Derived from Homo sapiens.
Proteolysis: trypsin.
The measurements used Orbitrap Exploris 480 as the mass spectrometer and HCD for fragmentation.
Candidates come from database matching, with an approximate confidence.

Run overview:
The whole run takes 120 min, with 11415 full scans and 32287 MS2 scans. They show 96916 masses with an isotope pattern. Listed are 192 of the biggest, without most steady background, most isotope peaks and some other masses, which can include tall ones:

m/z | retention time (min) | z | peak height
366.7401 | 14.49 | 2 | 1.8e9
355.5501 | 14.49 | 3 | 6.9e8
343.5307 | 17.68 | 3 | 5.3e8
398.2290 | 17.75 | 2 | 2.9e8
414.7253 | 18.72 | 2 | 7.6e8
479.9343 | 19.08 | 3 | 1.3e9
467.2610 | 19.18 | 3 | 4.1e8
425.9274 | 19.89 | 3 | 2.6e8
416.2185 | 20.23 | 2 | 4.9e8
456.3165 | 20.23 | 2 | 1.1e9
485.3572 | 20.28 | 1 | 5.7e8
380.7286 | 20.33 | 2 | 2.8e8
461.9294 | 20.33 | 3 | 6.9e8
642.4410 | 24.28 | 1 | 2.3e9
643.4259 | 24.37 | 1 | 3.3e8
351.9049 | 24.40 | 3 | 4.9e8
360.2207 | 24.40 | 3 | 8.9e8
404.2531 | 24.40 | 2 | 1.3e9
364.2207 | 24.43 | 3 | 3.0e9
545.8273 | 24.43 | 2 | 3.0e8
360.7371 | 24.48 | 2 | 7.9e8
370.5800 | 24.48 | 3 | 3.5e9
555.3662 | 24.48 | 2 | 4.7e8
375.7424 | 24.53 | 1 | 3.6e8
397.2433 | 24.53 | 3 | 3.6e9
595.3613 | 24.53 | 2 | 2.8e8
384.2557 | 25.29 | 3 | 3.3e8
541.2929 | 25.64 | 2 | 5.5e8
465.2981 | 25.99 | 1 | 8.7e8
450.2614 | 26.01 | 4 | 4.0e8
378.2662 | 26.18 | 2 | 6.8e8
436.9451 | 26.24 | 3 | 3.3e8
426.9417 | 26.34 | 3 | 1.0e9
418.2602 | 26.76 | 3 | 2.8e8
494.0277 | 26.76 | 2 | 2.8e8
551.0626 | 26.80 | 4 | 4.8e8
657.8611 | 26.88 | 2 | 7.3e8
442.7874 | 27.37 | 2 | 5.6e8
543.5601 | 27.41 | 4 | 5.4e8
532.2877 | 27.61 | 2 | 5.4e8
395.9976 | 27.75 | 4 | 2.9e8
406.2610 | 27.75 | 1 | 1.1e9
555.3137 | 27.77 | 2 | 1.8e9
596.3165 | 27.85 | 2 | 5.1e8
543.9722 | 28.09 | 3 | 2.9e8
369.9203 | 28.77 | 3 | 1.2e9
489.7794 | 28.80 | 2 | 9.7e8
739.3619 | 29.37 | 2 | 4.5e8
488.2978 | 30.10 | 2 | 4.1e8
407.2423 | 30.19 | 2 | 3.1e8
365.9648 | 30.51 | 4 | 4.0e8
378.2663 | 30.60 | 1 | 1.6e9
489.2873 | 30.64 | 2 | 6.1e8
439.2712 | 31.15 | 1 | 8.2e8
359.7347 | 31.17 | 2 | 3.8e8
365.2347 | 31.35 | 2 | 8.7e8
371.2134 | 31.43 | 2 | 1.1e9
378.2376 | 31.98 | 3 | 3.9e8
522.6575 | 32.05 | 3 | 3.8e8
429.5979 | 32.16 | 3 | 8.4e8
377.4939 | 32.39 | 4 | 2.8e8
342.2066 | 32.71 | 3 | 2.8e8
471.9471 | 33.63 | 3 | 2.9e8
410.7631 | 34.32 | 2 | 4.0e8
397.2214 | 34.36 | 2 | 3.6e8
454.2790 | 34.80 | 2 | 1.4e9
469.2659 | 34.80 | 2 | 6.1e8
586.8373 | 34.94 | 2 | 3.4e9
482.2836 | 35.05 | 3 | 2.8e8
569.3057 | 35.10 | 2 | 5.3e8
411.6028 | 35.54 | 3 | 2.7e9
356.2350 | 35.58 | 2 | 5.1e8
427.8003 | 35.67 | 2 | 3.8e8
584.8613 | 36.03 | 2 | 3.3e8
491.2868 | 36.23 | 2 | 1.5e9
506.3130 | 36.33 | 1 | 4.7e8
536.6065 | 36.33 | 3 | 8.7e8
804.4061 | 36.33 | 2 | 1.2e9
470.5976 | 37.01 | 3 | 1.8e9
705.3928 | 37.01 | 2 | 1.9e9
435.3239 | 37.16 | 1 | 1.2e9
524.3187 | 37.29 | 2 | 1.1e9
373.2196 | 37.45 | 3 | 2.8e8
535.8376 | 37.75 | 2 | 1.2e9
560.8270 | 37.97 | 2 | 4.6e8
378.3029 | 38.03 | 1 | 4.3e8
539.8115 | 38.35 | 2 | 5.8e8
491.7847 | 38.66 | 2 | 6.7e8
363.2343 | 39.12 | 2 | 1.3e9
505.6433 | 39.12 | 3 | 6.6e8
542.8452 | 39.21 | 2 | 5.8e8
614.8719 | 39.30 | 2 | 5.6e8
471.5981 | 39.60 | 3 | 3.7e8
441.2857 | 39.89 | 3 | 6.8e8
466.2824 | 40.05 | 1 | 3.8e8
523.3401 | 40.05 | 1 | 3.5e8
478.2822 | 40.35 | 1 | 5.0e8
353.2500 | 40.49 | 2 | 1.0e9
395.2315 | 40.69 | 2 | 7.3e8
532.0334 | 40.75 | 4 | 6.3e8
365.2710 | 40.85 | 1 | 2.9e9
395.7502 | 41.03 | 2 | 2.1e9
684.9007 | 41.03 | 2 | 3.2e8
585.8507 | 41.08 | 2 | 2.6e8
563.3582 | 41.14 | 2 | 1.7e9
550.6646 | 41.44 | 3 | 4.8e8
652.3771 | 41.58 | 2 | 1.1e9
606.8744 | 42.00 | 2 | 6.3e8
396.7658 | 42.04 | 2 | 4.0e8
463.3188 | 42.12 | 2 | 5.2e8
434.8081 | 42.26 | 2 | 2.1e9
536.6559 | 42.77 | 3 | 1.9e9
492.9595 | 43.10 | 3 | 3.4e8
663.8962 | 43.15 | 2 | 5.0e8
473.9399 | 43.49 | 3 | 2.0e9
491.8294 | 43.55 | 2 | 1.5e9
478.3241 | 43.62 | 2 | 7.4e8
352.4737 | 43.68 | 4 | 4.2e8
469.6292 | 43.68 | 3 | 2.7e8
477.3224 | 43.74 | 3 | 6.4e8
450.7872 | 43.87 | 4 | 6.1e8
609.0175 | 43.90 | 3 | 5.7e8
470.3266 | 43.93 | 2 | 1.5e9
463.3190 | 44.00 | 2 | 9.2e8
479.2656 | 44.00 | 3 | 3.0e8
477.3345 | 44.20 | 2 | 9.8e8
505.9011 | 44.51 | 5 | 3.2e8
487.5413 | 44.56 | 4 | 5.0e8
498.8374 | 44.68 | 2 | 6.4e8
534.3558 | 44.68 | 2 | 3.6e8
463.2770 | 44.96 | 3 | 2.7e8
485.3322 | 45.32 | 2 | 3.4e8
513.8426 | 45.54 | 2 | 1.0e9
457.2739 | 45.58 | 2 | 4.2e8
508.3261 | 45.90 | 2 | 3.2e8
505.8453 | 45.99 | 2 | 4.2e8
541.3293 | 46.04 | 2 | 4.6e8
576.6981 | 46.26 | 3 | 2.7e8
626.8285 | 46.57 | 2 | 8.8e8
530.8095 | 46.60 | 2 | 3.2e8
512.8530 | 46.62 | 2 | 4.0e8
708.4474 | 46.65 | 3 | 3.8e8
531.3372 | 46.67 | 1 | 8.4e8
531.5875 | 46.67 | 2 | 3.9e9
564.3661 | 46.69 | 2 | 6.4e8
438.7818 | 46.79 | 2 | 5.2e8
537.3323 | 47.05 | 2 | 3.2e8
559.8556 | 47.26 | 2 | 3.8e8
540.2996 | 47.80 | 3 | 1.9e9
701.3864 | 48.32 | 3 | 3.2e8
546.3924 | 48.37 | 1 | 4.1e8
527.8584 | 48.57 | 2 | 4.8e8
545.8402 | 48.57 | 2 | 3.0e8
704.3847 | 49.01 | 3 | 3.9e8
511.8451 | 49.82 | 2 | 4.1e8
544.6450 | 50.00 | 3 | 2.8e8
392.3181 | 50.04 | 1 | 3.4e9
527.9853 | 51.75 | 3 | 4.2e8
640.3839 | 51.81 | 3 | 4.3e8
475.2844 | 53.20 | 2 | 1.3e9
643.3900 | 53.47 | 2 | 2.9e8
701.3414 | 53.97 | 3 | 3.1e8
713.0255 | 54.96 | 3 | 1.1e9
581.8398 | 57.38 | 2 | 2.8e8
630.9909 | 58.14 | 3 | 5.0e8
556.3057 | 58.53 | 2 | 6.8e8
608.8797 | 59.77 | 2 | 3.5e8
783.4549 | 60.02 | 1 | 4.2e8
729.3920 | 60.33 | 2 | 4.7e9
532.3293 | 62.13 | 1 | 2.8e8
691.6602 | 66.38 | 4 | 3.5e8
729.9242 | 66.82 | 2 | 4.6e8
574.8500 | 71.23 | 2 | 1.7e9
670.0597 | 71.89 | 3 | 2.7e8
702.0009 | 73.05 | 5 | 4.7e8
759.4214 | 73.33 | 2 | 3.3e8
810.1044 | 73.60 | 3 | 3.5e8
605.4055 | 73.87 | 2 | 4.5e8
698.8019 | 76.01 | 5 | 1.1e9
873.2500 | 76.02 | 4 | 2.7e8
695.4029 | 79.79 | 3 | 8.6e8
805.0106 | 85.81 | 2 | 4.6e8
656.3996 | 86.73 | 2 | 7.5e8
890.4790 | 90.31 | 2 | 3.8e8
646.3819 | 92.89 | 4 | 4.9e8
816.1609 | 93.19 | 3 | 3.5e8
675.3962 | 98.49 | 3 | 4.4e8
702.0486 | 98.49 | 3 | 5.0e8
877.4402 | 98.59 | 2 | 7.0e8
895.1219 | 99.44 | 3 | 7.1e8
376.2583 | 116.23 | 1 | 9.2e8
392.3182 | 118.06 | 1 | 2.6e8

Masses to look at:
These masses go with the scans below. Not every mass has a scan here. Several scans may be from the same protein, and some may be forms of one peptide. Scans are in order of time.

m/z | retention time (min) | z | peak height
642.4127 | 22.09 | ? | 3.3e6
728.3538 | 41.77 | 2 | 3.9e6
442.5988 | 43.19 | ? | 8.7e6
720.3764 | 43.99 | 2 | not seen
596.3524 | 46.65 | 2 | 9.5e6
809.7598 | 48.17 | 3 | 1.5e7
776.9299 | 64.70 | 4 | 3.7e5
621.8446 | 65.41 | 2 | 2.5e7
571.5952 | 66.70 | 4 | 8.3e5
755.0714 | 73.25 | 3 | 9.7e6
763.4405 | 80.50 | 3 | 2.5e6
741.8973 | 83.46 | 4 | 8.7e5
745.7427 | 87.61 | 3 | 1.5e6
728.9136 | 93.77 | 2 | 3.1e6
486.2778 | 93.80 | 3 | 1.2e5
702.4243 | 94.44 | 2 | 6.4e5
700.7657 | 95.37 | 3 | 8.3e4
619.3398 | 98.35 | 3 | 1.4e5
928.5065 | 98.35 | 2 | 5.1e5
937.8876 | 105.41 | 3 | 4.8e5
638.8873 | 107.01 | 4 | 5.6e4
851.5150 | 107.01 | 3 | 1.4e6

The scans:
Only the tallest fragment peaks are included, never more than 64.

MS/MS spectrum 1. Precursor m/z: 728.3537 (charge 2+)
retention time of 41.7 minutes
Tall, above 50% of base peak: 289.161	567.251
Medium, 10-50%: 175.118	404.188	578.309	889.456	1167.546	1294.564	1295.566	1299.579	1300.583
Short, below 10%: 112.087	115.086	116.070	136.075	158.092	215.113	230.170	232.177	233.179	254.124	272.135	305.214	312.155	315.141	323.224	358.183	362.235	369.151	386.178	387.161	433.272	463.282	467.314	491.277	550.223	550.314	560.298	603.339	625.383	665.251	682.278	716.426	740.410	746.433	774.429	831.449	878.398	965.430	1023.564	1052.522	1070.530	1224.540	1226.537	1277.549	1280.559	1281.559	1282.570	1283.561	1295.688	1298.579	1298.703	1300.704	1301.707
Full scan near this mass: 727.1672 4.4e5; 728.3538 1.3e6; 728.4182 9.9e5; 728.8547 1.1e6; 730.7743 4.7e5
Candidate peptides:
- (tmtpro)-GESPVDYDGGR (confident)
From: Protein disulfide-isomerase A6 (PDIA6, Q15084)
Fragment annotation: y3 289.161, y5 567.251, b6 889.456, y4 404.188, b3 578.309, b8 1167.546, y1 175.118, y9 965.430, b2 491.277, y1-NH3 158.092, y8 878.398, y4-NH3 387.161, y3-NH3 272.135, b1 362.235, b5 774.429, y4-H2O 386.178, tag ion 305.214, Y immonium 136.075, a5 746.433, y5-NH3 550.223, b7 1052.522, int PVD 312.155, R-NH3 immonium 112.087, y6 682.278, y2-NH3 215.113, b3-H2O 560.298, a2 463.282, a3 550.314, y6-NH3 665.251

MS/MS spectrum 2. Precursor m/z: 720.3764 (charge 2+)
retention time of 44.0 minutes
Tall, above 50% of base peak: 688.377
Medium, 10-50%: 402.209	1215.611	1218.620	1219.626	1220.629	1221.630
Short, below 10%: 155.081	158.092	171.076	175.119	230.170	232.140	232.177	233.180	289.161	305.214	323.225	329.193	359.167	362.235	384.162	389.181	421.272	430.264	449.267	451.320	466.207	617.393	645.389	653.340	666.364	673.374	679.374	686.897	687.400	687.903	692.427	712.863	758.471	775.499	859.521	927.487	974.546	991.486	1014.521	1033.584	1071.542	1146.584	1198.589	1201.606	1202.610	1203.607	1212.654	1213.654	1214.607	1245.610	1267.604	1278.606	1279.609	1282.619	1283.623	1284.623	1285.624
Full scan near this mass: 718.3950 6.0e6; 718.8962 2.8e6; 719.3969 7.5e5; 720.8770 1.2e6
Candidate peptides:
- (tmtpro)-GSPVLTDSM(ox)GR (probable)
From: Hemicentin-1 (HMCN1, Q96RW7)
Fragment annotation: prec-CH4SO^2+ 688.377, y4-CH4SO 402.209, b4 645.389, b7 974.546, y1 175.119, b2 449.267, y4 466.207, y9-CH4SO 927.487, tag ion 305.214, b5 758.471, b1 362.235, y2 232.140, a4 617.393, y1-NH3 158.092, a2 421.272, y10-CH4SO 1014.521, y7-H2O^2+ 389.181, y9 991.486, b6 859.521

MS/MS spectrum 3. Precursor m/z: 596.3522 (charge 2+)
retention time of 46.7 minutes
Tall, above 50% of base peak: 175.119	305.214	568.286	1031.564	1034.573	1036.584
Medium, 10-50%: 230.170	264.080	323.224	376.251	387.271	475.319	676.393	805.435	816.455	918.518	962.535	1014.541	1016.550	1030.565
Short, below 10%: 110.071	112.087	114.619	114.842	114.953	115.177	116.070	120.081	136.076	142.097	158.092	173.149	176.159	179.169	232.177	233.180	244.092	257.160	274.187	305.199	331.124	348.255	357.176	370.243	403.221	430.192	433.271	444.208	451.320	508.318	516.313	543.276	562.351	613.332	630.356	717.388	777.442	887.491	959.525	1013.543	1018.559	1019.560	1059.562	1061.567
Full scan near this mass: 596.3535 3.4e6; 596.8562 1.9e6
Candidate peptides:
- (tmtpro)-AVSNEIVR (confident)
From: Myeloperoxidase (MPO, P05164)
Fragment annotation: tag ion 305.214, y1 175.119, b5 805.435, b4 676.393, y3 387.271, b1 376.251, b2 475.319, b6 918.518, y7 816.455, y2-NH3 257.160, int SNE 331.124, y6 717.388, y1-NH3 158.092, a5 777.442, b3 562.351, y2 274.187, R-NH3 immonium 112.087, a1 348.255, y4 516.313, y3-NH3 370.243, int SNEI 444.208, int VSNE 430.192, y5-NH3 613.332, int NEI 357.176, y5 630.356

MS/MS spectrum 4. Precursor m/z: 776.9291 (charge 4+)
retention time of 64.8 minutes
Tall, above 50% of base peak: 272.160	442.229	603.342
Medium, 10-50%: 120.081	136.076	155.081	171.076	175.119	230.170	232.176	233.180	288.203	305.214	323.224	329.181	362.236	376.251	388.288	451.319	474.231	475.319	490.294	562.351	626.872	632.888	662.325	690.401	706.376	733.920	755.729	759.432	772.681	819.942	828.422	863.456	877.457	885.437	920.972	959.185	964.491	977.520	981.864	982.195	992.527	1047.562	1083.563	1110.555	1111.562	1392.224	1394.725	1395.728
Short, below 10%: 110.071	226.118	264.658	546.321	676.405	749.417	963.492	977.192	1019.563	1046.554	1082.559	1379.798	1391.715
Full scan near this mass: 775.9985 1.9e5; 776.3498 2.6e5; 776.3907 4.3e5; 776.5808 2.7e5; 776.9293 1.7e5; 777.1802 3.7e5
Candidate peptides:
- (tmtpro)-AVSEK(tmtpro)EVDSGN(deam)DIYGNPIK(tmtpro)R (confident)
From: Metalloproteinase inhibitor 2 (TIMP2, P16035)
Fragment annotation: y1 175.119, y9^2+ 690.401, y8^2+ 632.888, tag ion 305.214, b8^2+ 733.920, b12^2+ 920.972, y12^2+ 819.942, b1 376.251, y13^2+ 877.457, b2 475.319, b13^2+ 977.520, Y immonium 136.076, b6^2+ 626.872, prec-NH3^4+ 772.681, b11^2+ 863.456, b3 562.351, y9 1379.798, b7^2+ 676.405

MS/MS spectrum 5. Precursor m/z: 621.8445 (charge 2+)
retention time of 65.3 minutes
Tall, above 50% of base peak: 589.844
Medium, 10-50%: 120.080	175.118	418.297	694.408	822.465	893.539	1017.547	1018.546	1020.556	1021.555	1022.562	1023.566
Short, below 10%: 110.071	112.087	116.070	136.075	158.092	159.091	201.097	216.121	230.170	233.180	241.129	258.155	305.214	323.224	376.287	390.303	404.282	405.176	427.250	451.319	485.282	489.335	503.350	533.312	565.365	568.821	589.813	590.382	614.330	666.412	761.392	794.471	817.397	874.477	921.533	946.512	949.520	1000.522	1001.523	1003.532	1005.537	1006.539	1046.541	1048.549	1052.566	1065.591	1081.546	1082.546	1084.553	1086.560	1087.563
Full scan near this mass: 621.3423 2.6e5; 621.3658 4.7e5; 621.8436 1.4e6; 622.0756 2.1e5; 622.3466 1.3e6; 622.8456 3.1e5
Candidate peptides:
- (tmtpro)-LFEQVM(ox)R (likely)
From: Myeloperoxidase (MPO, P05164), if the peptide is right
Fragment annotation: prec-CH4SO^2+ 589.844, y1 175.118, b4 822.465, a5 893.539, b3 694.408, b1 418.297, F immonium 120.080, tag ion 305.214, b2 565.365, y4-CH4SO 485.282, y6-CH4SO 761.392, b5 921.533, a1 390.303, y1-NH3 158.092, a4 794.471, R-NH3 immonium 112.087, a3 666.412, y2-CH4SO 258.155

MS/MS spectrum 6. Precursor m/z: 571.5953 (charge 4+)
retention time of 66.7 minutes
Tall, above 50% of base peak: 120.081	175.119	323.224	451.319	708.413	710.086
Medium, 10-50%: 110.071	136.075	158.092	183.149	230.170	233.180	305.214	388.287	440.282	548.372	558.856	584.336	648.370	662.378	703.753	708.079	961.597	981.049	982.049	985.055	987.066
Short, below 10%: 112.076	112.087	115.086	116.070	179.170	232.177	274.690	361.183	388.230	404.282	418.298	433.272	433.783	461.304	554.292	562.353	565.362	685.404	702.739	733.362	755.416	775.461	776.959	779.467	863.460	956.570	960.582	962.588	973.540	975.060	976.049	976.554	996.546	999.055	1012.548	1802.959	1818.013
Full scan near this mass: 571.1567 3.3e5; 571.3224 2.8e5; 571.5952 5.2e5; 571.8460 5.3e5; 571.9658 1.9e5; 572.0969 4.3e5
Candidate peptides:
- (tmtpro)-K(tmtpro)EWDLK(tmtpro)PIADR (probable)
From: Delta-1-pyrroline-5-carboxylate dehydrogenase, mitochondrial (ALDH4A1, P30038)
Fragment annotation: y1 175.119, tag ion 305.214, b4^2+ 584.336, y7^2+ 558.856, b10^3+ 703.753, y1-NH3 158.092, b2^2+ 433.783, R-NH3 immonium 112.087, y3 361.183, y5-NH3 554.292

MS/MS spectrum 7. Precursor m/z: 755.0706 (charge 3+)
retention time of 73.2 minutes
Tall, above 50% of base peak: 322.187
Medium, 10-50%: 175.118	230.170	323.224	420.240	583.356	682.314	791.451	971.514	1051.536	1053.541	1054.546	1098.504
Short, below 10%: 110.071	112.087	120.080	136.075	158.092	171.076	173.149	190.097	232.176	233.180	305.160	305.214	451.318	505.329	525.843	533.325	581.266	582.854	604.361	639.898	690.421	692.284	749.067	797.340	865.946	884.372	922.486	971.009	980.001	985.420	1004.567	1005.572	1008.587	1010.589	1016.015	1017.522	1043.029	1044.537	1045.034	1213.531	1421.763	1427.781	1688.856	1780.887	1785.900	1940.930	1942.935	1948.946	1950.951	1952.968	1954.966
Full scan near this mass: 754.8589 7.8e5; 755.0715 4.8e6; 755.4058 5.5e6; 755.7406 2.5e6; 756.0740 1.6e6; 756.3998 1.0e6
Candidate peptides: no reliable match

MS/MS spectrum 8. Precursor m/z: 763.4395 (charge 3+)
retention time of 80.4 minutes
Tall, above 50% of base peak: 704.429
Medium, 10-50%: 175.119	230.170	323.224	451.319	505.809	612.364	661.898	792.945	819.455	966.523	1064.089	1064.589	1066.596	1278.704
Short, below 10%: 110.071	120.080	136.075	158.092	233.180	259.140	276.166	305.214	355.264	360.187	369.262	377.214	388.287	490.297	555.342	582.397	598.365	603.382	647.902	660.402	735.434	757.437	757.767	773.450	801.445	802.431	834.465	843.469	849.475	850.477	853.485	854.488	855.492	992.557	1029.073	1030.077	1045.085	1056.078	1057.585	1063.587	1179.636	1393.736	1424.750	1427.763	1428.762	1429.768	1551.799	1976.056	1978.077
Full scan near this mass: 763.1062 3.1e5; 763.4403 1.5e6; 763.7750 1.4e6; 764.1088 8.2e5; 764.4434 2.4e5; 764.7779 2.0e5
Candidate peptides:
- (tmtpro)-K(tmtpro)GTDVNVFN(deam)TILTTR (confident)
From: Annexin A1 (ANXA1, P04083)
Fragment annotation: y6 704.429, b4^2+ 505.809, b6^2+ 612.364, y7 819.455, y8 966.523, y1 175.119, y11 1278.704, b7^2+ 661.898, b9^2+ 792.945, F immonium 120.080, y10 1179.636, b5^2+ 555.342, tag ion 305.214, b8^2+ 735.434, y14 1551.799, prec-NH3^3+ 757.767, y5 603.382, b10^2+ 843.469, y4 490.297, y7-H2O 801.445, y7-NH3 802.431, y3 377.214, b10-H2O^2+ 834.465, y2 276.166, y1-NH3 158.092, b1^2+ 369.262, y3-NH3 360.187, y2-NH3 259.140, y12 1393.736, prec-H2O^3+ 757.437

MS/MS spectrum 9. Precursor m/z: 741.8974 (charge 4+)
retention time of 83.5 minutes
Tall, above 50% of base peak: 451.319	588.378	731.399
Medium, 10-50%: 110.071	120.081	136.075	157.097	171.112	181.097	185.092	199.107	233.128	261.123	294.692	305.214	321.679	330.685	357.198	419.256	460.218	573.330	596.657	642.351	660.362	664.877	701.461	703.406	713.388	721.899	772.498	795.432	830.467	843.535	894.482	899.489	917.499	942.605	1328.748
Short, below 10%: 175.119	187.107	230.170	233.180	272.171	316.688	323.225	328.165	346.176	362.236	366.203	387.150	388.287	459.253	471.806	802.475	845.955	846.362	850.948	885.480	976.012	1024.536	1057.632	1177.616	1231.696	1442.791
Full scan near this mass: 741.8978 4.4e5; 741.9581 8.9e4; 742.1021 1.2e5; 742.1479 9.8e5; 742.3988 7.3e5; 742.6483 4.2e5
Candidate peptides:
- (tmtpro)-GGPGSAVSPYPTFNPSSDVAALHK(tmtpro) (confident)
From: Annexin A1 (ANXA1, P04083)
Fragment annotation: b6 731.399, y2 588.378, y1 451.319, y10^2+ 664.877, b8 917.499, b5 660.362, b7 830.467, y14^2+ 894.482, y10 1328.748, int PY-CO 233.128, b5-H2O 642.351, b8-H2O 899.489, y3 701.461, Y immonium 136.075, y5 843.535, y4 772.498, b2 419.256, b4 573.330, int PTFN 460.218, y11^2+ 721.899, F immonium 120.081, int PT 199.107, b6-H2O 713.388, int AV 171.112, int PY 261.123, y2^2+ 294.692, y12^2+ 795.432, H immonium 110.071, int SP 185.092, tag ion 305.214, y14^3+ 596.657, int SP-CO 157.097, a6 703.406, int PT-H2O 181.097, y6 942.605, int PTF-H2O 328.165, y13^2+ 845.955, int PSSD 387.150, b1 362.236, y7 1057.632, int VS 187.107, a7 802.475, y11 1442.791, b10 1177.616, y9 1231.696, y15^2+ 976.012, y14-H2O^2+ 885.480, y16^2+ 1024.536, y6^2+ 471.806, int PTF 346.176

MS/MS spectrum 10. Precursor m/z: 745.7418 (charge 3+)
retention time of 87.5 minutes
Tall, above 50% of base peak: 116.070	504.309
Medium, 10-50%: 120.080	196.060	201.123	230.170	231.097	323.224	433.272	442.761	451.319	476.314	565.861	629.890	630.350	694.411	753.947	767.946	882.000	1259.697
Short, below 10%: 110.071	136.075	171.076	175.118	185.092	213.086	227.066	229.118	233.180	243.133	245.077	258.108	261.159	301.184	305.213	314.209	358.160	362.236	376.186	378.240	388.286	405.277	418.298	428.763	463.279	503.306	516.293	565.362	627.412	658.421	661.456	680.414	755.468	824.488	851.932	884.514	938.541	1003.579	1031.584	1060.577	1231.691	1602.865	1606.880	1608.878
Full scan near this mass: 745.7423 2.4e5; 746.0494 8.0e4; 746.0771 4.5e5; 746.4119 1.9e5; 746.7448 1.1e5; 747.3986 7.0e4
Candidate peptides:
- (tmtpro)-GAAPPK(tmtpro)QEFLDIEDP (confident)
From: Metalloproteinase inhibitor 2 (TIMP2, P16035)
Fragment annotation: b3 504.309, y1 116.070, b11^2+ 882.000, b8^2+ 694.411, b6^2+ 565.861, F immonium 120.080, b9^2+ 767.946, b2 433.272, y2 231.097, b7^2+ 629.890, int LD-CO 201.123, a3 476.314, tag ion 305.213, y2-H2O 213.086, b10^2+ 824.488, int LD 229.118, int DIE 358.160, b1 362.236, int FLD 376.186, a2 405.277, int ED 245.077, int QE 258.108, int PK(tmtpro)Q 658.421, int ED-H2O 227.066, int PPK(tmtpro)QE 884.514, int IE 243.133, int FL 261.159, b12^2+ 938.541, b14^2+ 1060.577, int PPK(tmtpro)Q 755.468, int PPK(tmtpro)QEF 1031.584, int PPK(tmtpro) 627.412

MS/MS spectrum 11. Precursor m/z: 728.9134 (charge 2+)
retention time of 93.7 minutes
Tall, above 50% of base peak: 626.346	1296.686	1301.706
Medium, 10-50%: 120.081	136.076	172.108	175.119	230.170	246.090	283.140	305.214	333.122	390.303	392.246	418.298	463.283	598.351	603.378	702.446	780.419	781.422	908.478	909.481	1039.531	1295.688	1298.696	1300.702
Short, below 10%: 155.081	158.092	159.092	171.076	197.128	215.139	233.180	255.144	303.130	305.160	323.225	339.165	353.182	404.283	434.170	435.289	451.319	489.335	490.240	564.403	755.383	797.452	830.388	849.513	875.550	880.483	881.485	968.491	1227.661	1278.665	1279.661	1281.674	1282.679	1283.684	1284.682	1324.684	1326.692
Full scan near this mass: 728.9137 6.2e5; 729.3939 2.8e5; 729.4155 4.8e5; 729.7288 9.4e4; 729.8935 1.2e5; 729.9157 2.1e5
Candidate peptides:
- (tmtpro)-IANVFTNAFR (confident)
From: Myeloperoxidase (MPO, P05164)
Fragment annotation: y9 1039.531, F immonium 120.081, y1 175.119, b1 418.298, b4 702.446, tag ion 305.214, b3 603.378, a1 390.303, b5 849.513, y8 968.491, b2 489.335, y6 755.383, y1-NH3 158.092, y4-NH3 490.240, y2-NH3 305.160

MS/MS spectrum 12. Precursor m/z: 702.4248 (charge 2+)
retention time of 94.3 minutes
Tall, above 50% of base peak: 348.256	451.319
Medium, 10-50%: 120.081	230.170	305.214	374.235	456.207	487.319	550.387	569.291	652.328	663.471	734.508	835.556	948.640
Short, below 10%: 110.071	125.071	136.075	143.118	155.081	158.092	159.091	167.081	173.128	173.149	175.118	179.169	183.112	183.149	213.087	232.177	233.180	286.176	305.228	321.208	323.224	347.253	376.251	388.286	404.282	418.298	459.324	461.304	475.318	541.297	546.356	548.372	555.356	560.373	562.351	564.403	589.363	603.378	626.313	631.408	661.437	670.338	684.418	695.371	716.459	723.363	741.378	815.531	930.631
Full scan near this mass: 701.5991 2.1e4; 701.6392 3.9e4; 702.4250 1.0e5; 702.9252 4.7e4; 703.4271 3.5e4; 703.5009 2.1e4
Candidate peptides:
- (tmtpro)-C(triox)LTAIVK(tmtpro) (probable)
From: Annexin A1 (ANXA1, P04083)
Fragment annotation: y1 451.319, y2 550.387, y5 835.556, b1 456.207, tag ion 305.214, b3-H2O 652.328, y4 734.508, y3 663.471, y6 948.640, b2 569.291, b4-H2O 723.363, y6-H2O 930.631, b3 670.338, a2 541.297, int LTA 286.176, b4 741.378

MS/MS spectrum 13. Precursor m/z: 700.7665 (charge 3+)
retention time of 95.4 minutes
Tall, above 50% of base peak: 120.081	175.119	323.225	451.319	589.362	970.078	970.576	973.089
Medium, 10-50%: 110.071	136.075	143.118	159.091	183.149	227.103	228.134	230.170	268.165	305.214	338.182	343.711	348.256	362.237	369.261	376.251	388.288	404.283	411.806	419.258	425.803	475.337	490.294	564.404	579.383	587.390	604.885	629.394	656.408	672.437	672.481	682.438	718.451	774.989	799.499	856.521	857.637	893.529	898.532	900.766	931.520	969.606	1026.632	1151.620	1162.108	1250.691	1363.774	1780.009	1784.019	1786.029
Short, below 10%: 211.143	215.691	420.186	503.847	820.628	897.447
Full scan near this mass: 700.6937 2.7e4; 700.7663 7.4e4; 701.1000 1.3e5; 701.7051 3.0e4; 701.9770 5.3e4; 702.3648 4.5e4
Candidate peptides:
- (tmtpro)-K(tmtpro)IVGAMVQIITYR (confident)
From: Myeloperoxidase (MPO, P05164)
Fragment annotation: y1 175.119, y10 1151.620, tag ion 305.214, Y immonium 136.075, b8^2+ 718.451, y12 1363.774, y11 1250.691, b2^2+ 425.803, b3^2+ 475.337, b1^2+ 369.261, b6^2+ 604.885, y2 338.182, int VGA 228.134, b9^2+ 774.989, b4^2+ 503.847

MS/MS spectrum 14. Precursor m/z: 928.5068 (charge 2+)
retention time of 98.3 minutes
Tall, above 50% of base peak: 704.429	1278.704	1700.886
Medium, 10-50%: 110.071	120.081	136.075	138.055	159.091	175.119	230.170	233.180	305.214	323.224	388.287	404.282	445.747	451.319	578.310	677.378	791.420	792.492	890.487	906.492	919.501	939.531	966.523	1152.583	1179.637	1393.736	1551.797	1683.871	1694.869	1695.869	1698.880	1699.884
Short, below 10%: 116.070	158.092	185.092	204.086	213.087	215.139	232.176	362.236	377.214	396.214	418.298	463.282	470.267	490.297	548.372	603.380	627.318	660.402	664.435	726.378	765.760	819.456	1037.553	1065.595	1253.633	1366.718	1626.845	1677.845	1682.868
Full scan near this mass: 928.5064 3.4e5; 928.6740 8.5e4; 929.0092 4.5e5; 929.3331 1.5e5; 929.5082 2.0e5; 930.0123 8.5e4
Against scan 8, this peptide measures about 432.30 Da lighter. Shared peaks include scan 8's y4, y5, y6, y7, y8, y10, y11 and y12.
Candidate peptides:
- (tmtpro)-GTDVNVFN(deam)TILTTR (confident)
From: Annexin A1 (ANXA1, P04083)
Fragment annotation: y6 704.429, y11 1278.704, F immonium 120.081, y1 175.119, b3 578.310, b5 791.420, tag ion 305.214, b6 890.487, b8 1152.583, y8 966.523, y10 1179.637, prec-H2O^2+ 919.501, b4 677.378, y12 1393.736, b1 362.236, b2 463.282, y3 377.214, y5 603.380, y9 1065.595, b7 1037.553, int TI 215.139, y1-NH3 158.092, b9 1253.633, y7 819.456, b10 1366.718, y4 490.297

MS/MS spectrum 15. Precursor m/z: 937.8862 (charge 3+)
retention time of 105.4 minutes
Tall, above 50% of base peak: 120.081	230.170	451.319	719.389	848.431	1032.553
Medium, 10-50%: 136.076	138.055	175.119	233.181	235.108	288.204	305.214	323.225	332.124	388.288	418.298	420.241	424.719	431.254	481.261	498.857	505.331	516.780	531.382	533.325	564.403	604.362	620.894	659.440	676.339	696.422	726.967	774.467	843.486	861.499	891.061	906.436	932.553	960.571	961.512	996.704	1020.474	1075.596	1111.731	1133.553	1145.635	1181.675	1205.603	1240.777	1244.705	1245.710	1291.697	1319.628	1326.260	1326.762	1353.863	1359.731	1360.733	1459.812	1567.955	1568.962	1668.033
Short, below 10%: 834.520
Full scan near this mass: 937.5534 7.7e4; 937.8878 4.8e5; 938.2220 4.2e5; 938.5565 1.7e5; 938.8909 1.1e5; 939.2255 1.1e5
Candidate peptides:
- (tmtpro)-DLADELALVDVIEDK(tmtpro)LK(tmtpro) (confident)
From: L-lactate dehydrogenase A chain (LDHA, P00338)
Fragment annotation: y1 451.319, b5 848.431, b7 1032.553, b4 719.389, b1 420.241, tag ion 305.214, b6 961.512, b8 1145.635, y2 564.403, b10 iso1 1360.733, b3 604.362, b2 533.325, b10 1359.731, y3^2+ 498.857, y5 1240.777, y8 iso1 1568.962, y3 996.704, y4 1111.731, y7^2+ 726.967, b9 iso1 1245.710, b9 1244.705, y6 1353.863, y8 1567.955, y5^2+ 620.894, a2 505.331

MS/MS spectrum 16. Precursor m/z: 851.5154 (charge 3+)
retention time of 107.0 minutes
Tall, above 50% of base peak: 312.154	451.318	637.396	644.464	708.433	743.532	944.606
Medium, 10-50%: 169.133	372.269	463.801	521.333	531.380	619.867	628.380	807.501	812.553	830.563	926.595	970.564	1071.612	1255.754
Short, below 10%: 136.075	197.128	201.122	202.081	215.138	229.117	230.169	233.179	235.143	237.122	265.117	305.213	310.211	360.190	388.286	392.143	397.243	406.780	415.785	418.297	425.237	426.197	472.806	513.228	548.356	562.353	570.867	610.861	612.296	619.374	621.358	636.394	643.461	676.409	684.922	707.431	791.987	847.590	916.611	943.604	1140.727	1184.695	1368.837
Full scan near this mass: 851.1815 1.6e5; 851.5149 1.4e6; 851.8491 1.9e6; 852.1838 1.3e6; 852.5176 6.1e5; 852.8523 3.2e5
Candidate peptides:
- (tmtpro)-LLIVSNPVDILTYVAWK(tmtpro) (probable)
- (tmtpro)-LIIVSNPVDILTYVAWK(tmtpro) (unlikely)
I/L variants: identical fragment masses.
From: L-lactate dehydrogenase A chain (LDHA, P00338) (or a close relative)
Fragment annotation, taking the likeliest candidate: b6 944.606, int PVD 312.154, y2 637.396, y3 708.433, b4 743.532, y1 451.318, b3 644.464, y4 807.501, b5 830.563, b6-H2O 926.595, b2 531.380, b9 1255.754, b5-H2O 812.553, y5 970.564, y6 1071.612, int PV-CO 169.133, int NPVD 426.197, int PVDI 425.237, b1 418.297, Y immonium 136.075, b8 1140.727, int PV 197.128, a6 916.611, tag ion 305.213, int TY 265.117, int DI-CO 201.122, int TY-CO 237.122, b10 1368.837, y7 1184.695, int LT 215.138, int DI 229.117, int SN 202.081

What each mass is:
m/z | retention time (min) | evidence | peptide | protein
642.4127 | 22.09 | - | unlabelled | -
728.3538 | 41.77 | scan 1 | (tmtpro)-GESPVDYDGGR | PDIA6
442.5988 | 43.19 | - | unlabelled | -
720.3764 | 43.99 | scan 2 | (tmtpro)-GSPVLTDSM(ox)GR | HMCN1
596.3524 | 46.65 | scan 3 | (tmtpro)-AVSNEIVR | MPO
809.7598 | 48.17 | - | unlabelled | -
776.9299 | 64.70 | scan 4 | (tmtpro)-AVSEK(tmtpro)EVDSGN(deam)DIYGNPIK(tmtpro)R | TIMP2
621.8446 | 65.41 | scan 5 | (tmtpro)-LFEQVM(ox)R (uncertain) | MPO, if the peptide is right
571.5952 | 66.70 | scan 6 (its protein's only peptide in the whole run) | (tmtpro)-K(tmtpro)EWDLK(tmtpro)PIADR | ALDH4A1 (rests on one peptide)
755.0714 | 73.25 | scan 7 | unlabelled | -
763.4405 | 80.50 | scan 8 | (tmtpro)-K(tmtpro)GTDVNVFN(deam)TILTTR | ANXA1
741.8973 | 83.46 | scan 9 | (tmtpro)-GGPGSAVSPYPTFNPSSDVAALHK(tmtpro) | ANXA1
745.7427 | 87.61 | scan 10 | (tmtpro)-GAAPPK(tmtpro)QEFLDIEDP | TIMP2
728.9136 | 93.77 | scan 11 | (tmtpro)-IANVFTNAFR | MPO
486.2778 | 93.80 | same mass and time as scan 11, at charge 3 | (tmtpro)-IANVFTNAFR | MPO
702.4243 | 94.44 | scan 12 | (tmtpro)-C(triox)LTAIVK(tmtpro) | ANXA1
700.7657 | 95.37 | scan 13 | (tmtpro)-K(tmtpro)IVGAMVQIITYR | MPO
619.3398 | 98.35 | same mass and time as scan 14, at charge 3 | (tmtpro)-GTDVNVFN(deam)TILTTR | ANXA1
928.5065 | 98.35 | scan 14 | (tmtpro)-GTDVNVFN(deam)TILTTR | ANXA1
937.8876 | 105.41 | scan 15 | (tmtpro)-DLADELALVDVIEDK(tmtpro)LK(tmtpro) | LDHA
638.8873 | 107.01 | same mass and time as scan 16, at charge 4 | (tmtpro)-LLIVSNPVDILTYVAWK(tmtpro) | LDHA (or a close relative)
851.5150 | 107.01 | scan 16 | (tmtpro)-LLIVSNPVDILTYVAWK(tmtpro) | LDHA (or a close relative)

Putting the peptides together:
- Scans 3, 11 and 13: 3 peptides of Myeloperoxidase (MPO, P05164). These scans cover residues 229-236, 448-460 and 490-499 of its 745 residues. Scan 5 may belong here too.
- Scans 4 and 10: 2 peptides of Metalloproteinase inhibitor 2 (TIMP2, P16035). These scans cover residues 49-68 and 206-220 of its 220 residues.
- Scans 8, 9, 12 and 14: 4 peptides of Annexin A1 (ANXA1, P04083). These scans cover residues 30-53, 214-228 and 263-269 of its 346 residues.
- Scans 15 and 16: 2 peptides of L-lactate dehydrogenase A chain (LDHA, P00338). These scans cover residues 43-59 and 133-149 of its 332 residues. 1 of the peptides could also come from a close relative.